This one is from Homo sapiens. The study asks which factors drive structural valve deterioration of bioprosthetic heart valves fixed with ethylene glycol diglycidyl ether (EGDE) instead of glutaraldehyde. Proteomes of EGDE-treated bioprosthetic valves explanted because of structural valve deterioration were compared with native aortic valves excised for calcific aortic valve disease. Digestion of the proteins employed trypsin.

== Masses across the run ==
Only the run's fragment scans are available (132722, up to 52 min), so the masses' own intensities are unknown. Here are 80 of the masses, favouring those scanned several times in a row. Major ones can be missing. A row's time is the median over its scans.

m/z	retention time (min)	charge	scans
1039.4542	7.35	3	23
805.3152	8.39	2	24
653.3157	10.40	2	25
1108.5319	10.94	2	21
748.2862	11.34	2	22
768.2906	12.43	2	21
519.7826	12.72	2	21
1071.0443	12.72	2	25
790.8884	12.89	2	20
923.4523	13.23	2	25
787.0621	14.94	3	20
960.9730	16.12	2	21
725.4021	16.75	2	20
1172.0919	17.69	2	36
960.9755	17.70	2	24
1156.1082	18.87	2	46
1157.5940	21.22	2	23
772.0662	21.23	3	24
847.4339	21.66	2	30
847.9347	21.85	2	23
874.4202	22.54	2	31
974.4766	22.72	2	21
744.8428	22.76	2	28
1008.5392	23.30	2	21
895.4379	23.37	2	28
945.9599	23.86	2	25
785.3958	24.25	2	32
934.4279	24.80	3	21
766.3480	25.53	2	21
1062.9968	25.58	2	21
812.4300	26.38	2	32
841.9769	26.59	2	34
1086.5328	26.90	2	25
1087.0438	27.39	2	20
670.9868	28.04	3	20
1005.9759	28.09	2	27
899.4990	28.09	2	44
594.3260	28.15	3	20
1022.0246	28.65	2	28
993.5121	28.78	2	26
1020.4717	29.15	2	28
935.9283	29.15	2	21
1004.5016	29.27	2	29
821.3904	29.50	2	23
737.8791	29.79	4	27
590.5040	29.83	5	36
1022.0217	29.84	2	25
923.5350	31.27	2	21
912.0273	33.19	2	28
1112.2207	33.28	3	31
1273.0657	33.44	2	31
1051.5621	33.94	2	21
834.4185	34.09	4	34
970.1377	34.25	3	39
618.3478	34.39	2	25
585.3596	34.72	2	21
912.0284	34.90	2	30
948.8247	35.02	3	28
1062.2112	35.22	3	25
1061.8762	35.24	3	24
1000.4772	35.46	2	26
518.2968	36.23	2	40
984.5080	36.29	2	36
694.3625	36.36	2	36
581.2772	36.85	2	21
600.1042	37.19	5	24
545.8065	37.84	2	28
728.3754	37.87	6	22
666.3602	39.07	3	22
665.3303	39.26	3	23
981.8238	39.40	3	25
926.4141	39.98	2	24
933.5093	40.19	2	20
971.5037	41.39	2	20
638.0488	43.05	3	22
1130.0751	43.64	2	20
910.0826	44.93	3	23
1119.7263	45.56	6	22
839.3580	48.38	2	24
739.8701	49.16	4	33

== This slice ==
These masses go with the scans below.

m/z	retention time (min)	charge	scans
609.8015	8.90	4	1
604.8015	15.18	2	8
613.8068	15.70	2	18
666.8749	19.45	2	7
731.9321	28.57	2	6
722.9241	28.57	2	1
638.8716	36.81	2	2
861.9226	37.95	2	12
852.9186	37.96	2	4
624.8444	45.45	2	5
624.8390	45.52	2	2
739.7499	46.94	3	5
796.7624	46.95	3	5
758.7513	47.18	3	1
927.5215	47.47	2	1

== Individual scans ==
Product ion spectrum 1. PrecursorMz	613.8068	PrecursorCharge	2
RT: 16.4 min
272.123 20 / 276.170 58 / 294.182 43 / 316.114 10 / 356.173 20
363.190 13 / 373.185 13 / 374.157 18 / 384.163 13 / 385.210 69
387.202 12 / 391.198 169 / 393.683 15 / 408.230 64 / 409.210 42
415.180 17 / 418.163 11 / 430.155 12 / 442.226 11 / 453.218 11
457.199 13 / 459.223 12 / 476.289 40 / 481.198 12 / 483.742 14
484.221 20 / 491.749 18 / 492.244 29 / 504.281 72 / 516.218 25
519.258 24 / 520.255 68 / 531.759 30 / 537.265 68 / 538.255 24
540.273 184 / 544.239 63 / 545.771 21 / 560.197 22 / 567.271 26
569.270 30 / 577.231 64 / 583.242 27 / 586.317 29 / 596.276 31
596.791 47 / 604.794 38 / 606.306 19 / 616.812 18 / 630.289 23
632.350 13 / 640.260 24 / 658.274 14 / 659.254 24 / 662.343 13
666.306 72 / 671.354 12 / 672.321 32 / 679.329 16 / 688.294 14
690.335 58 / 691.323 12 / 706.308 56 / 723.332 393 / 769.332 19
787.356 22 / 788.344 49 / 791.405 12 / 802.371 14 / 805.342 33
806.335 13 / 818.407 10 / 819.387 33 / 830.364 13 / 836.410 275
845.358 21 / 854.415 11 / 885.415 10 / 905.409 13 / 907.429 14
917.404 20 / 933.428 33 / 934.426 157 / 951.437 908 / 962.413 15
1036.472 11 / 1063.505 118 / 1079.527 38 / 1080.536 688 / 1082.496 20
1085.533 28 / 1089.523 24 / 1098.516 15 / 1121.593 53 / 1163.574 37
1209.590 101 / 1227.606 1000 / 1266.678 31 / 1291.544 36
Sequences that fit:
1. FKDLGEENFK [99%]
Matched peaks: 276.170 b2+, 294.182 y2+, 316.114 internal-GEE, 373.185 b3-H2O+, 391.198 b3+, 408.230 y3+, 415.180 internal-DLGE, 430.155 internal-GEEN, 476.289 a4+, 504.281 b4+, 519.258 y4-H2O+, 531.759 y9-NH3++, 537.265 y4+, 540.273 y9++, 604.794 precursor-H2O++, 666.306 y5+, 690.335 b6+, 706.308 y6-NH3+, 723.332 y6+, 802.371 b7-NH3+, 818.407 y7-H2O+, 819.387 b7+, 836.410 y7+, 933.428 b8+, 934.426 y8-NH3+, 951.437 y8+, 1079.527 y9+

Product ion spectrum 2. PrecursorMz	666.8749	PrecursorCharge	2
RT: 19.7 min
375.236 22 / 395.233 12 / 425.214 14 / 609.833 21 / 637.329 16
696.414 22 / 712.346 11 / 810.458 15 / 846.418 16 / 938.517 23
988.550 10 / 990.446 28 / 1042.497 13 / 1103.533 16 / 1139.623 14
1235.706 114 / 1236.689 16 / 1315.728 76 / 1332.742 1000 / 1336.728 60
Sequences that fit:
1. PPTVQNAHILSR [90%]
Matched peaks: 375.236 y3+, 395.233 b4+, 609.833 y11-NH3++, 637.329 b6+, 696.414 y6+, 810.458 y7+, 938.517 y8+, 1332.742 precursor+

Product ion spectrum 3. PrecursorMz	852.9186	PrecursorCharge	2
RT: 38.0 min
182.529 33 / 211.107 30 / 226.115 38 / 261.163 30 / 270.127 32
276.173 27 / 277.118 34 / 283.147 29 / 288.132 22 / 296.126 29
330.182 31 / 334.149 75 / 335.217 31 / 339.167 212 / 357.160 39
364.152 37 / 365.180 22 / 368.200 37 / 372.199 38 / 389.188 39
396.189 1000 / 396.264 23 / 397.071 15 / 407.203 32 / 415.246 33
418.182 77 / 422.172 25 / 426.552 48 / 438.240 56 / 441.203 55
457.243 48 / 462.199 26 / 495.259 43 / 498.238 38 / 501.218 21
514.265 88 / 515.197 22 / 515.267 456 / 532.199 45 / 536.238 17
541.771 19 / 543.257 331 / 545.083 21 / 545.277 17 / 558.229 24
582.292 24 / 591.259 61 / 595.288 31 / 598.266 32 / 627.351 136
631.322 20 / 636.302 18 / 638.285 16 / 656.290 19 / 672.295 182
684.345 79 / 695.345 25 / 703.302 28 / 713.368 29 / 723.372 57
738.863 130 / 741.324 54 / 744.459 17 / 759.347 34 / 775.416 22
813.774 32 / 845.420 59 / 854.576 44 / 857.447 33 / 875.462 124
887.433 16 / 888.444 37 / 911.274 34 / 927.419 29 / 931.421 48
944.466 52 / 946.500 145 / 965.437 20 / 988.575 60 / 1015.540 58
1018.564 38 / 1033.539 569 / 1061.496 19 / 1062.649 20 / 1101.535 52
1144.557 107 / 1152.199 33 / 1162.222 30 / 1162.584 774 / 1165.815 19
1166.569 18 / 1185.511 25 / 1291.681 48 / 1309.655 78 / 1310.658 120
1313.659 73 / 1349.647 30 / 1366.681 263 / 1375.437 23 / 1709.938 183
Sequences that fit:
1. [Glu->pyro-Glu]-EVQGFESATFLGYFK [75%]
Matched peaks: 211.107 b2+, 276.173 y2-H2O+, 277.118 internal-FE, 339.167 b3+, 364.152 internal-FES, 396.189 b4+, 438.240 y7++, 457.243 y3+, 462.199 internal-QGFE, 514.265 y4+, 543.257 b5+, 627.351 y5+, 672.295 b6+, 738.863 y13-H2O++, 741.324 b7-H2O+, 857.447 y7-H2O+, 875.462 y7+, 931.421 b9+, 946.500 y8+, 1015.540 y9-H2O+, 1033.539 y9+, 1144.557 y10-H2O+, 1162.584 y10+, 1309.655 y11+, 1310.658 y11+ isotope, 1349.647 y12-NH3+, 1366.681 y12+

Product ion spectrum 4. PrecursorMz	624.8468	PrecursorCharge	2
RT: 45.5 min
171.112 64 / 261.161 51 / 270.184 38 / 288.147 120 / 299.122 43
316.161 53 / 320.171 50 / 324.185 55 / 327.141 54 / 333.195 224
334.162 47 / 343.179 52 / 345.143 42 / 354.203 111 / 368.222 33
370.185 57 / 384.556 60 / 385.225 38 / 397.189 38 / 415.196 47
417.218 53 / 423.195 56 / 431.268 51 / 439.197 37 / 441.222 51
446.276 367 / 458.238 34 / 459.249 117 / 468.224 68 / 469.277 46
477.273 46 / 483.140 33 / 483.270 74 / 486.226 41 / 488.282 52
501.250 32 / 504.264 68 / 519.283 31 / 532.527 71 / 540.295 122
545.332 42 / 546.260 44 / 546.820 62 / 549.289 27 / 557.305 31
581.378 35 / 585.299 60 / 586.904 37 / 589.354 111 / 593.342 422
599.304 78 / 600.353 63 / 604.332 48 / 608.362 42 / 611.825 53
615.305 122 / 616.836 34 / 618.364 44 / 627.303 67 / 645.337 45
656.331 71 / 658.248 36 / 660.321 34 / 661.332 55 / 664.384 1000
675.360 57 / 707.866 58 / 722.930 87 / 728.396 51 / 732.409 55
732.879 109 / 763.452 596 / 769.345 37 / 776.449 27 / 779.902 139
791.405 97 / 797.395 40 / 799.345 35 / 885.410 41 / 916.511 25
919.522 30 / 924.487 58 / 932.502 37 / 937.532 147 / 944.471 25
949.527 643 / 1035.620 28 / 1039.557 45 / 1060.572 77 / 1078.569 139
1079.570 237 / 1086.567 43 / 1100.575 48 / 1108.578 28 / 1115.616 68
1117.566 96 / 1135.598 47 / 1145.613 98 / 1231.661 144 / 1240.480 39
Sequences that fit:
1. WALDVAFLWK [85%]
Matched peaks: 316.161 y2-NH3+, 324.185 y5-NH3++, 333.195 y2+, 431.268 internal-VAFL, 446.276 y3+, 458.238 a4+, 468.224 b4-H2O+, 486.226 b4+, 557.305 a5+, 585.299 b5+, 593.342 y4+, 656.331 b6+, 664.384 y5+, 763.452 y6+, 916.511 b8+

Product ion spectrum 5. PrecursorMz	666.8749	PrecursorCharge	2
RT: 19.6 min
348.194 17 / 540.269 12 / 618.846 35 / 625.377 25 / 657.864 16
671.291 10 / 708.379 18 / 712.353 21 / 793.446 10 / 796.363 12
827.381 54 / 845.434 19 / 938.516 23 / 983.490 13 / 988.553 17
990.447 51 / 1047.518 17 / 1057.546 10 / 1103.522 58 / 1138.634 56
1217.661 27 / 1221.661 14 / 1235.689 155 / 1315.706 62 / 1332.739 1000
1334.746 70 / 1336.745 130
Sequences that fit:
1. PPTVQNAHILSR [90%]
Matched peaks: 625.377 y5+, 657.864 precursor-H2O++, 708.379 b7+, 793.446 y7-NH3+, 845.434 b8+, 938.516 y8+, 1138.634 y10+, 1217.661 y11-H2O+, 1235.689 y11+, 1332.739 precursor+

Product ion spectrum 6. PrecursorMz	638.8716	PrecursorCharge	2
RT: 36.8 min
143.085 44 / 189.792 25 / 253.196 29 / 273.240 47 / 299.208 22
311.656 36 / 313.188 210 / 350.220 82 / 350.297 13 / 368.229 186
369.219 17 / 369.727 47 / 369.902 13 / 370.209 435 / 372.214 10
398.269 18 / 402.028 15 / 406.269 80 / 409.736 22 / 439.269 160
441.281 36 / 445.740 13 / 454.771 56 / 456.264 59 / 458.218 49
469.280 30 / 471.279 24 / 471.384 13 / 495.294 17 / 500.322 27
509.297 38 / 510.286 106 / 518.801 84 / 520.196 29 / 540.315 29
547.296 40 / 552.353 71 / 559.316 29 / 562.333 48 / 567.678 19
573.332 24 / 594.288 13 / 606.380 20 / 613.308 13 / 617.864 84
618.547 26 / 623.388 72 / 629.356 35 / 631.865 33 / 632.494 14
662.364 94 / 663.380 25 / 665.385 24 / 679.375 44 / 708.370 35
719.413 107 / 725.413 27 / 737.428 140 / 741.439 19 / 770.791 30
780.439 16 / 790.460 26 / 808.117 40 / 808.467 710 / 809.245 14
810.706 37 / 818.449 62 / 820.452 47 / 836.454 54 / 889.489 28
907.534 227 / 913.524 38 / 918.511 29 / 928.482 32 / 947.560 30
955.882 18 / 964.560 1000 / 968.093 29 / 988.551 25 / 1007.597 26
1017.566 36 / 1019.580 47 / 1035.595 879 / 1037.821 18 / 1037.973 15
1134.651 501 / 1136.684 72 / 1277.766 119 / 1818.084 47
Sequences that fit: no peptide assigned

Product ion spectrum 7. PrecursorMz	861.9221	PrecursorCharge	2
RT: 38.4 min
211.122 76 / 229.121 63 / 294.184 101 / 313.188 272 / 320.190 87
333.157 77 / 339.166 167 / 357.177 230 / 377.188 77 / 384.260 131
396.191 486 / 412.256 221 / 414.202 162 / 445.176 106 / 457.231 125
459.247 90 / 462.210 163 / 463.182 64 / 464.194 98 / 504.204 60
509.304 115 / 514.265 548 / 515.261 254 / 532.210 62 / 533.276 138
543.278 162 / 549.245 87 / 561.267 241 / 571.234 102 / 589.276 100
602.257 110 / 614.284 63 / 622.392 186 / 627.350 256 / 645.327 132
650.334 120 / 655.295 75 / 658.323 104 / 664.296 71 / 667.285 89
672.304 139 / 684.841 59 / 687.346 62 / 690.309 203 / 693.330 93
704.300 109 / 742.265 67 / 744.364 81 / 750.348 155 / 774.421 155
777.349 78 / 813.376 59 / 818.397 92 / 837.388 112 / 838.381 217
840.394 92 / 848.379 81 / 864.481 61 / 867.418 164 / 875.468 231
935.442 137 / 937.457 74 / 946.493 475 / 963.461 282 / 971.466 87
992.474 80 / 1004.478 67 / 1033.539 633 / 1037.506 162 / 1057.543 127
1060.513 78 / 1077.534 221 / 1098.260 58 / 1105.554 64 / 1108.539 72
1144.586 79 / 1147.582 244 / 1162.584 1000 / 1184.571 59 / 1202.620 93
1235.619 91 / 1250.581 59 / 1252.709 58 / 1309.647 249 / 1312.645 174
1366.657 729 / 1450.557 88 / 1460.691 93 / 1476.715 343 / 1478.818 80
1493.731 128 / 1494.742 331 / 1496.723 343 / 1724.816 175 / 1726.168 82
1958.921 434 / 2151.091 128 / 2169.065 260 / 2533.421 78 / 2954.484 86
Sequences that fit:
1. EVQGFESATFLGYFK [99%]
Matched peaks: 229.121 b2+, 294.184 y2+, 333.157 internal-QGF, 339.166 b3-H2O+, 357.177 b3+, 396.191 b4-H2O+, 414.202 b4+, 514.265 y4+, 533.276 a5+, 561.267 b5+, 627.350 y5+, 672.304 b6-H2O+, 690.309 b6+, 774.421 y6+, 777.349 b7+, 848.379 b8+, 875.468 y7+, 946.493 y8+, 1033.539 y9+, 1144.586 y10-H2O+, 1162.584 y10+, 1309.647 y11+, 1366.657 y12+, 1476.715 y13-H2O+, 1494.742 y13+
Probably co-isolated: AQLVPLPPSTYVEFTVSGTDC[Carbamidomethyl]VAK, charge 3, m/z 860.44; its peaks: 313.188 b3+, 412.256 b4+, 622.392 b6+, 750.348 y7+, 1184.571 y11+

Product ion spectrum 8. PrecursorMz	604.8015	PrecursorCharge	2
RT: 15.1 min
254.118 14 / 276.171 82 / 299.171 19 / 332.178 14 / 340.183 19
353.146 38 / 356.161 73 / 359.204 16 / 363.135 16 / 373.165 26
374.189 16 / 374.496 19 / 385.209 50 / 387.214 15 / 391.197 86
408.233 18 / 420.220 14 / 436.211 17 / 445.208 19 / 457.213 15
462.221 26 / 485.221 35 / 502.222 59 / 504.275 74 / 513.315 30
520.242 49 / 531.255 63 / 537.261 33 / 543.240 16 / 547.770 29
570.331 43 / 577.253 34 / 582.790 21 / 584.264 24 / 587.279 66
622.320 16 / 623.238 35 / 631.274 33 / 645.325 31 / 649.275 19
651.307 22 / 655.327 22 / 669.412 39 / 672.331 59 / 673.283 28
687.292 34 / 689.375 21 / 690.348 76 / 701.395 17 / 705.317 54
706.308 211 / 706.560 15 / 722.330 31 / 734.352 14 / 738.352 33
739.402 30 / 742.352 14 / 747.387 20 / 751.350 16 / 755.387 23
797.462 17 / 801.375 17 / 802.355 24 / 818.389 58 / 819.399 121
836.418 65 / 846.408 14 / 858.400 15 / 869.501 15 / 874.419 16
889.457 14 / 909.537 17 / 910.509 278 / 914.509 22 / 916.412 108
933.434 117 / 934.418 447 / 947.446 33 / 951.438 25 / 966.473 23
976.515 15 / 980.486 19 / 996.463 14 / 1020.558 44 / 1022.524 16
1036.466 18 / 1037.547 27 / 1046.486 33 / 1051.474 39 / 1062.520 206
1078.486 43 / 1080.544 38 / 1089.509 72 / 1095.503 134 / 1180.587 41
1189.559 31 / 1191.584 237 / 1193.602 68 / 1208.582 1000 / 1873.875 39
Sequences that fit:
1. FKDLGE[Dehydrated]ENFK [25%]
2. FKDLGEE[Dehydrated]NFK [5%]
Matched peaks (best match): 276.171 b2+, 391.197 b3+, 504.275 b4+, 520.242 y4-NH3+, 537.261 y4+, 631.274 y5-NH3+, 672.331 b6+, 705.317 y6+, 801.375 b7+, 818.389 y7+, 916.412 y8-NH3+, 933.434 y8+, 1208.582 precursor+

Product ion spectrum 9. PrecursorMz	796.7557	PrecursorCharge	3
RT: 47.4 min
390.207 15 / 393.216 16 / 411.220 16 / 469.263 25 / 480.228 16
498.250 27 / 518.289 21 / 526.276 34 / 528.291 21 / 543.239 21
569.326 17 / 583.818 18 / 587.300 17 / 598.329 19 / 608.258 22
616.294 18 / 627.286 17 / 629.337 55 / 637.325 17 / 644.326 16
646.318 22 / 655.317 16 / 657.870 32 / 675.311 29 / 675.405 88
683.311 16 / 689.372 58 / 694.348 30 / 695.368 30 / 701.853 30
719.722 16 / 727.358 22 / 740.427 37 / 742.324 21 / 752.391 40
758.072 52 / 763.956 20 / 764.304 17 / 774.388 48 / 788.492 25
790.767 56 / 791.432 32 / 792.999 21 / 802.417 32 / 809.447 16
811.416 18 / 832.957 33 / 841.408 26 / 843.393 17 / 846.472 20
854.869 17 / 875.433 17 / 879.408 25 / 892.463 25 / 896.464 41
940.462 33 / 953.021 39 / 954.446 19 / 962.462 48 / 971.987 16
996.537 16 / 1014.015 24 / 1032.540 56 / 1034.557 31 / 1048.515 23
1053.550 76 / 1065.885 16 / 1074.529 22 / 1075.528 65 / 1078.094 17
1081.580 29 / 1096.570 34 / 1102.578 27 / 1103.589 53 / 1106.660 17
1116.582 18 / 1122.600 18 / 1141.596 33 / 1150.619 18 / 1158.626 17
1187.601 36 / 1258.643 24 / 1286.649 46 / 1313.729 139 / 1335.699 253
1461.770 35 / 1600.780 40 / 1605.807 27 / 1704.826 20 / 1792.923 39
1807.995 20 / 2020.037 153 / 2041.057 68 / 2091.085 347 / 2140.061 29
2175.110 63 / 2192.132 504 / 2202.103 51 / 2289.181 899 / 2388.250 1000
Sequences that fit: unknown

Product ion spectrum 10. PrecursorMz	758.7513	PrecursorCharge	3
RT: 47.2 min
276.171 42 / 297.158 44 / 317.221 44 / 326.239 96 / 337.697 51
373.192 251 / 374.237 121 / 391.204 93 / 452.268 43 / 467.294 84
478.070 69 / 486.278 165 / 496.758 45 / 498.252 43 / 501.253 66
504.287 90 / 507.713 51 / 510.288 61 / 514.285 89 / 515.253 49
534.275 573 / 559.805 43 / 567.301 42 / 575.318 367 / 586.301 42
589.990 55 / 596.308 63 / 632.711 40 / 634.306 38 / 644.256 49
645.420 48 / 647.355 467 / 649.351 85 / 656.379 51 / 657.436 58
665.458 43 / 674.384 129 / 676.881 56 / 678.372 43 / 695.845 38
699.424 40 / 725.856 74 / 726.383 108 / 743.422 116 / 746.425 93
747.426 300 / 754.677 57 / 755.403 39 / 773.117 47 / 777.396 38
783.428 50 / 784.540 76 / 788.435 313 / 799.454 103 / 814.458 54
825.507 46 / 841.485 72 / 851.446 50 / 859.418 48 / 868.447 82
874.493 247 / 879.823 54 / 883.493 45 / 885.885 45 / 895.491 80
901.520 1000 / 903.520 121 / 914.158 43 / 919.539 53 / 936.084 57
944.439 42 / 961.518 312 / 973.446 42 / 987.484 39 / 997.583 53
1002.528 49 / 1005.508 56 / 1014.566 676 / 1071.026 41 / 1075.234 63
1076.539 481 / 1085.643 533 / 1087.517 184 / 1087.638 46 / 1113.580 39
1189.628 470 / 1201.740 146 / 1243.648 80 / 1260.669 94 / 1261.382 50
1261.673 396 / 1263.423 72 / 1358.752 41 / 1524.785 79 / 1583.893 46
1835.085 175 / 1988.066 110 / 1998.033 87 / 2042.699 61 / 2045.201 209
Sequences that fit:
1. [Carbamidomethyl]-VFSLAVNLIAIDSQVLC[Carbamidomethyl]GAVK [35%]
Matched peaks: 276.171 a2+, 317.221 y3+, 373.192 b3-H2O+, 374.237 y4+, 391.204 b3+, 486.278 b4-H2O+, 501.253 internal-QVLC[Carbamidomethyl], 504.287 b4+, 534.275 y5+, 575.318 b5+, 647.355 y6+, 656.379 b6-H2O+, 674.384 b6+, 678.372 y13-H2O++, 746.425 y7+, 788.435 b7+, 841.485 y16-H2O++, 874.493 y8+, 883.493 b8-H2O+, 901.520 b8+, 961.518 y9+, 997.583 b9-NH3+, 1076.539 y10+, 1085.643 b10+, 1189.628 y11+, 1243.648 y12-NH3+, 1260.669 y12+

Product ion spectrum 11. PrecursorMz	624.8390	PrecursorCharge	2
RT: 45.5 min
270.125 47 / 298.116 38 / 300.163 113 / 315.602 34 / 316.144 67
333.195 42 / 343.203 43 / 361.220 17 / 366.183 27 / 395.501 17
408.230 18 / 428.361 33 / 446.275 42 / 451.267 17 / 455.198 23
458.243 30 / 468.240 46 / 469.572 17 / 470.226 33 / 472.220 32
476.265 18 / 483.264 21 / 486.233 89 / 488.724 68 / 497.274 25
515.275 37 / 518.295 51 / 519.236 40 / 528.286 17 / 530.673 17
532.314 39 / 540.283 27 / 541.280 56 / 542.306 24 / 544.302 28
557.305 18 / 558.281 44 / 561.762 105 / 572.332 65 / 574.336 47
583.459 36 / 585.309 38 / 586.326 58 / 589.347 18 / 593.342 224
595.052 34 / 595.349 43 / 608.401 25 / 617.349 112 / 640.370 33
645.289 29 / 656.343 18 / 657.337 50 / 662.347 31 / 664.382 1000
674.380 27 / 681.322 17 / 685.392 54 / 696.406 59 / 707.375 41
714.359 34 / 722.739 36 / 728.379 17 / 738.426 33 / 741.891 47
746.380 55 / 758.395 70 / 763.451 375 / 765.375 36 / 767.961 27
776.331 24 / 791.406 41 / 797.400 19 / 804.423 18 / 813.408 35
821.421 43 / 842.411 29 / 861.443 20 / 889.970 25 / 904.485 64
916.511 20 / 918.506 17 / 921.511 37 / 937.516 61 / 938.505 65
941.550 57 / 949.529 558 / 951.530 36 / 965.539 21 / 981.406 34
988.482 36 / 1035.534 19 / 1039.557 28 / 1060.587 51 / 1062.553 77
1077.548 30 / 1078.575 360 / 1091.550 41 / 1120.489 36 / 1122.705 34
The same precursor as scan 4 and at about the same time. Shared peaks include scan 4's b5+, b6+, b8+, y2+, y3+, y4+, y5+ and y6+.
Sequences that fit:
1. WALDVAFLWK [90%]
Matched peaks: 333.195 y2+, 446.275 y3+, 458.243 a4+, 486.233 b4+, 557.305 a5+, 585.309 b5+, 593.342 y4+, 656.343 b6+, 664.382 y5+, 763.451 y6+, 861.443 y7-NH3+, 916.511 b8+

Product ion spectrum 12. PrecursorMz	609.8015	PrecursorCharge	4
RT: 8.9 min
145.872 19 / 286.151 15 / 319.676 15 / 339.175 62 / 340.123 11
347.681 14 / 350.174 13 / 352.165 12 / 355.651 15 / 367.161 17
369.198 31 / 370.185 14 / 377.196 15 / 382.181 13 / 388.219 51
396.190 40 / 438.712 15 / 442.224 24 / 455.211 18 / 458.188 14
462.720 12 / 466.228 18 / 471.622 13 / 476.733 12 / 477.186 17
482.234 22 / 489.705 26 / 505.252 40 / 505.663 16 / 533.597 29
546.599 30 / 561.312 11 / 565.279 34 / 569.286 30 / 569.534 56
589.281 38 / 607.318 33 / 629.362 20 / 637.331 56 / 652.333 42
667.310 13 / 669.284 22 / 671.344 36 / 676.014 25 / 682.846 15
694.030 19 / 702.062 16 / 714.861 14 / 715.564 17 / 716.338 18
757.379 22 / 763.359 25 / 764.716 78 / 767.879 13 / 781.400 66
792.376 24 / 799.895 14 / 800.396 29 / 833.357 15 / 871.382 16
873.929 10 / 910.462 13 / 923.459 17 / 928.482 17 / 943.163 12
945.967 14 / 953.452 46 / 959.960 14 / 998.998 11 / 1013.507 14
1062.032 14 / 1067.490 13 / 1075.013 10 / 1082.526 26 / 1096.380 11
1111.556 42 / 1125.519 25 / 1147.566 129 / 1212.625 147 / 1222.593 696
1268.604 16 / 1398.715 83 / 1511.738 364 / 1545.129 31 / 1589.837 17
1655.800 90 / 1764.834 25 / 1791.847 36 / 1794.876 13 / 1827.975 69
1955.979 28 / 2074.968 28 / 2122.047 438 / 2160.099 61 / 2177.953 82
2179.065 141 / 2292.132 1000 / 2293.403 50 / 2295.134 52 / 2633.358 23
Sequences that fit:
1. GSP[Oxidation]GP[Oxidation]AGPKGSP[Oxidation]GEAGRP[Oxidation]GEAGLP[Oxidation]GAK [20%]
2. GSP[Oxidation]GPAGP[Oxidation]KGSP[Oxidation]GEAGRP[Oxidation]GEAGLP[Oxidation]GAK [20%]
Matched peaks (best match): 388.219 y4+, 533.597 y17+++, 629.362 y7+, 671.344 y14++, 763.359 b9-H2O+, 764.716 y25+++, 799.895 y17++, 910.462 y10-H2O+, 928.482 y10+, 1212.625 y13+, 1398.715 y15+, 1511.738 y16+, 1655.800 y18+, 2122.047 y23+, 2179.065 y24+, 2292.132 y25+

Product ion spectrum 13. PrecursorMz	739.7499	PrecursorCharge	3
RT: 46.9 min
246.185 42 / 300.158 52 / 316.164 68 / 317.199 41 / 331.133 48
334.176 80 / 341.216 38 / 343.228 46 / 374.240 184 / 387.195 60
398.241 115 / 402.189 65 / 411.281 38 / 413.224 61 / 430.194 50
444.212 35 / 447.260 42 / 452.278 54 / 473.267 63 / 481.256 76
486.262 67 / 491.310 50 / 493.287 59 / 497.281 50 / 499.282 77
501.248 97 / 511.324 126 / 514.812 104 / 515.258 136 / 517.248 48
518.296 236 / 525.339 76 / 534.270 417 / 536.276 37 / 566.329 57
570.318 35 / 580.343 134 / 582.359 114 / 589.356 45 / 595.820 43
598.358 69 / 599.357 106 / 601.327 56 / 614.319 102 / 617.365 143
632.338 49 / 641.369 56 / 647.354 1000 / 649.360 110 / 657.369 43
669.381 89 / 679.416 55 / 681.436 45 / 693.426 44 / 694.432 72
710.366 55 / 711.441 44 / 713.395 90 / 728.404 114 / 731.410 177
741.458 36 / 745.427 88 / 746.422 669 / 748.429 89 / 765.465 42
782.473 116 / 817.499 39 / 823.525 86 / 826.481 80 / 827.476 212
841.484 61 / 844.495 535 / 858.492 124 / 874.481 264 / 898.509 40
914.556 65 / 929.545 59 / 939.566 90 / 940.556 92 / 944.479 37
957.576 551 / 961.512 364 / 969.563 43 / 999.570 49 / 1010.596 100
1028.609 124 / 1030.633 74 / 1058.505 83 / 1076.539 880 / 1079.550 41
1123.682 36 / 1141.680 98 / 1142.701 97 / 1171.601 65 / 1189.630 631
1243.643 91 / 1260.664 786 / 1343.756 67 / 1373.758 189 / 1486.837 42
Sequences that fit:
1. VFSLAVNLIAIDSQVLC[Carbamidomethyl]GAVK [99%]
Matched peaks: 316.164 b3-H2O+, 334.176 b3+, 341.216 internal-NLI, 374.240 y4+, 398.241 internal-LAVN, 430.194 internal-DSQV, 444.212 internal-IDSQ, 447.260 b4+, 481.256 y9++, 501.248 internal-QVLC[Carbamidomethyl], 517.248 y5-NH3+, 518.296 b5+, 534.270 y5+, 599.357 b6-H2O+, 617.365 b6+, 647.354 y6+, 713.395 b7-H2O+, 731.410 b7+, 746.422 y7+, 826.481 b8-H2O+, 844.495 b8+, 874.481 y8+, 939.566 b9-H2O+, 940.556 b9-NH3+, 944.479 y9-NH3+, 957.576 b9+, 961.512 y9+, 1010.596 b10-H2O+, 1028.609 b10+, 1076.539 y10+, 1123.682 b11-H2O+, 1189.630 y11+, 1243.643 y12-NH3+, 1260.664 y12+, 1343.756 b13+, 1486.837 y14+

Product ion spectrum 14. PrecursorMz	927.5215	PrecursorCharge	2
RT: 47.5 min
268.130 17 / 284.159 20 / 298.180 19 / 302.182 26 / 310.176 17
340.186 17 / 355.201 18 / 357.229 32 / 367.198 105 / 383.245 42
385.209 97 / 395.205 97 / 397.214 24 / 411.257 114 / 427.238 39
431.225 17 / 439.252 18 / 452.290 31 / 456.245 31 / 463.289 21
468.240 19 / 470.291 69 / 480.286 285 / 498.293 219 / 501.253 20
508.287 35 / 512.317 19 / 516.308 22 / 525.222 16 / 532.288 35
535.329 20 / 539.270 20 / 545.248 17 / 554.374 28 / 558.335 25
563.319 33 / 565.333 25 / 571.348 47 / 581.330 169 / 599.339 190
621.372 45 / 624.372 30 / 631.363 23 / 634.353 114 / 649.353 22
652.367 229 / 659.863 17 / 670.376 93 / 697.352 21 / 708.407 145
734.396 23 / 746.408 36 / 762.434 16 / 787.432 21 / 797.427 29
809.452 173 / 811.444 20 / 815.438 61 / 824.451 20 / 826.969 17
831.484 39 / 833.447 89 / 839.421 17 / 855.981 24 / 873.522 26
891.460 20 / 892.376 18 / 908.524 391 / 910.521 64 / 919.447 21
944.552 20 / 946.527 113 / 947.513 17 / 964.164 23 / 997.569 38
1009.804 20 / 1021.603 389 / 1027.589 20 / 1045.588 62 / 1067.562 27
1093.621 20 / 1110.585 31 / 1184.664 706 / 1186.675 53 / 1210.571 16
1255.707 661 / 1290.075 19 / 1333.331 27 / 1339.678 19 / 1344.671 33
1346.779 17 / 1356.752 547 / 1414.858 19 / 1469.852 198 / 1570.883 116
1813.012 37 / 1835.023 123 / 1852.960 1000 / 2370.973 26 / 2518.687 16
Sequences that fit:
1. SPVTLTAYIVTSLLGYR [99%]
Matched peaks: 284.159 b3+, 367.198 b4-H2O+, 385.209 b4+, 395.205 y3+, 411.257 internal-PVTL, 480.286 b5-H2O+, 498.293 b5+, 508.287 y4+, 571.348 a6+, 581.330 b6-H2O+, 599.339 b6+, 621.372 y5+, 652.367 b7-H2O+, 670.376 b7+, 708.407 y6+, 809.452 y7+, 815.438 b8-H2O+, 826.969 y15-NH3++, 833.447 b8+, 908.524 y8+, 946.527 b9+, 1021.603 y9+, 1027.589 b10-H2O+, 1045.588 b10+, 1184.664 y10+, 1255.707 y11+, 1356.752 y12+, 1469.852 y13+, 1570.883 y14+

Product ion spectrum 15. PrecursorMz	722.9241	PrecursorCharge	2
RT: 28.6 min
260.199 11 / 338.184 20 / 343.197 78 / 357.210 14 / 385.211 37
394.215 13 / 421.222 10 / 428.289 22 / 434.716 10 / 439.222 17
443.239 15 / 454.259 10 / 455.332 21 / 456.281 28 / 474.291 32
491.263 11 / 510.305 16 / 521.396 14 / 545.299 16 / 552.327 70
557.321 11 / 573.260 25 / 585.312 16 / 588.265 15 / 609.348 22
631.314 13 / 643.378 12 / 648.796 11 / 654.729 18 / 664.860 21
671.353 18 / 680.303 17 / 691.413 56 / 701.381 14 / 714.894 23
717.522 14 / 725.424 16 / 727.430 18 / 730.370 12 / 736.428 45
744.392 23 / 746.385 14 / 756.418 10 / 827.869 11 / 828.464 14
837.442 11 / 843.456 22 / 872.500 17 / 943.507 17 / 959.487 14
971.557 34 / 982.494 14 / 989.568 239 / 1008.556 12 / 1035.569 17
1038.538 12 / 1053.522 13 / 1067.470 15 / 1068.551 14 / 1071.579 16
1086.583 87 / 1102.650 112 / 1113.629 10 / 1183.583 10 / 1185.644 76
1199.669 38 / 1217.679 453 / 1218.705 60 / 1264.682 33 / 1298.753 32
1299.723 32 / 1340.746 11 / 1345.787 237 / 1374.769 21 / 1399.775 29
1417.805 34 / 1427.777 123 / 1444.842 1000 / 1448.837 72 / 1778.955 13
Sequences that fit:
1. VKDLAT[Dehydrated]VYVDVLK [85%]
Matched peaks: 260.199 y2+, 343.197 b3+, 428.289 a4+, 456.281 b4+, 474.291 y4+, 609.348 y11++, 691.413 b7-H2O+, 736.428 y6+, 872.500 b8+, 971.557 b9+, 989.568 y9+, 1086.583 b10+, 1102.650 y10+, 1185.644 b11+, 1199.669 y11-H2O+, 1217.679 y11+, 1298.753 b12+, 1345.787 y12+, 1444.842 precursor+

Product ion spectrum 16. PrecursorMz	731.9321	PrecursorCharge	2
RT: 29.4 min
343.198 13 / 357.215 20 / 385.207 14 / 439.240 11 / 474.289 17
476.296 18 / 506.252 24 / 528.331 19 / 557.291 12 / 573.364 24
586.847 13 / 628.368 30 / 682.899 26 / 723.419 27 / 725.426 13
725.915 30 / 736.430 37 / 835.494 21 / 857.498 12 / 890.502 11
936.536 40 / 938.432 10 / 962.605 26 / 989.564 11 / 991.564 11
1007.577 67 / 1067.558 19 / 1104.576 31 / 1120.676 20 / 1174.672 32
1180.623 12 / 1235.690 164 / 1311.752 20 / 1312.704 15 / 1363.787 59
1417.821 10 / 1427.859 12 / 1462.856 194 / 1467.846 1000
Against scan 15, this peptide measures about 18.02 Da heavier. Shared peaks include scan 15's b3+, y4+ and y6+. Shifted by that mass: that scan's b8+ to 890.502, b9+ to 989.564, b10+ to 1104.576, y9+ to 1007.577, y10+ to 1120.676.
Sequences that fit:
1. VKDLATVYVDVLK [99%]
Matched peaks: 343.198 b3+, 357.215 internal-KDL, 474.289 y4+, 573.364 y5+, 628.368 b6+, 723.419 precursor-NH3++, 736.430 y6+, 835.494 y7+, 890.502 b8+, 936.536 y8+, 989.564 b9+, 1007.577 y9+, 1104.576 b10+, 1120.676 y10+, 1235.690 y11+, 1363.787 y12+, 1462.856 precursor+

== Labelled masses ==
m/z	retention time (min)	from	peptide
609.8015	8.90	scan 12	GSP[Oxidation]GP[Oxidation]AGPKGSP[Oxidation]GEAGRP[Oxidation]GEAGLP[Oxidation]GAK (only a guess)
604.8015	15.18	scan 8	FKDLGE[Dehydrated]ENFK (only a guess)
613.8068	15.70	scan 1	FKDLGEENFK
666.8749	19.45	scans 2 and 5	PPTVQNAHILSR
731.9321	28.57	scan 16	VKDLATVYVDVLK
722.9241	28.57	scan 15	VKDLAT[Dehydrated]VYVDVLK
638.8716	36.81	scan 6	no label
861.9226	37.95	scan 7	EVQGFESATFLGYFK
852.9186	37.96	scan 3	[Glu->pyro-Glu]-EVQGFESATFLGYFK (uncertain)
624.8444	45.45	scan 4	WALDVAFLWK
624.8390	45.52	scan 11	WALDVAFLWK
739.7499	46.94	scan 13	VFSLAVNLIAIDSQVLC[Carbamidomethyl]GAVK
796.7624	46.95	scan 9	no label
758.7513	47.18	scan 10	[Carbamidomethyl]-VFSLAVNLIAIDSQVLC[Carbamidomethyl]GAVK (only a guess)
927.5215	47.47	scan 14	SPVTLTAYIVTSLLGYR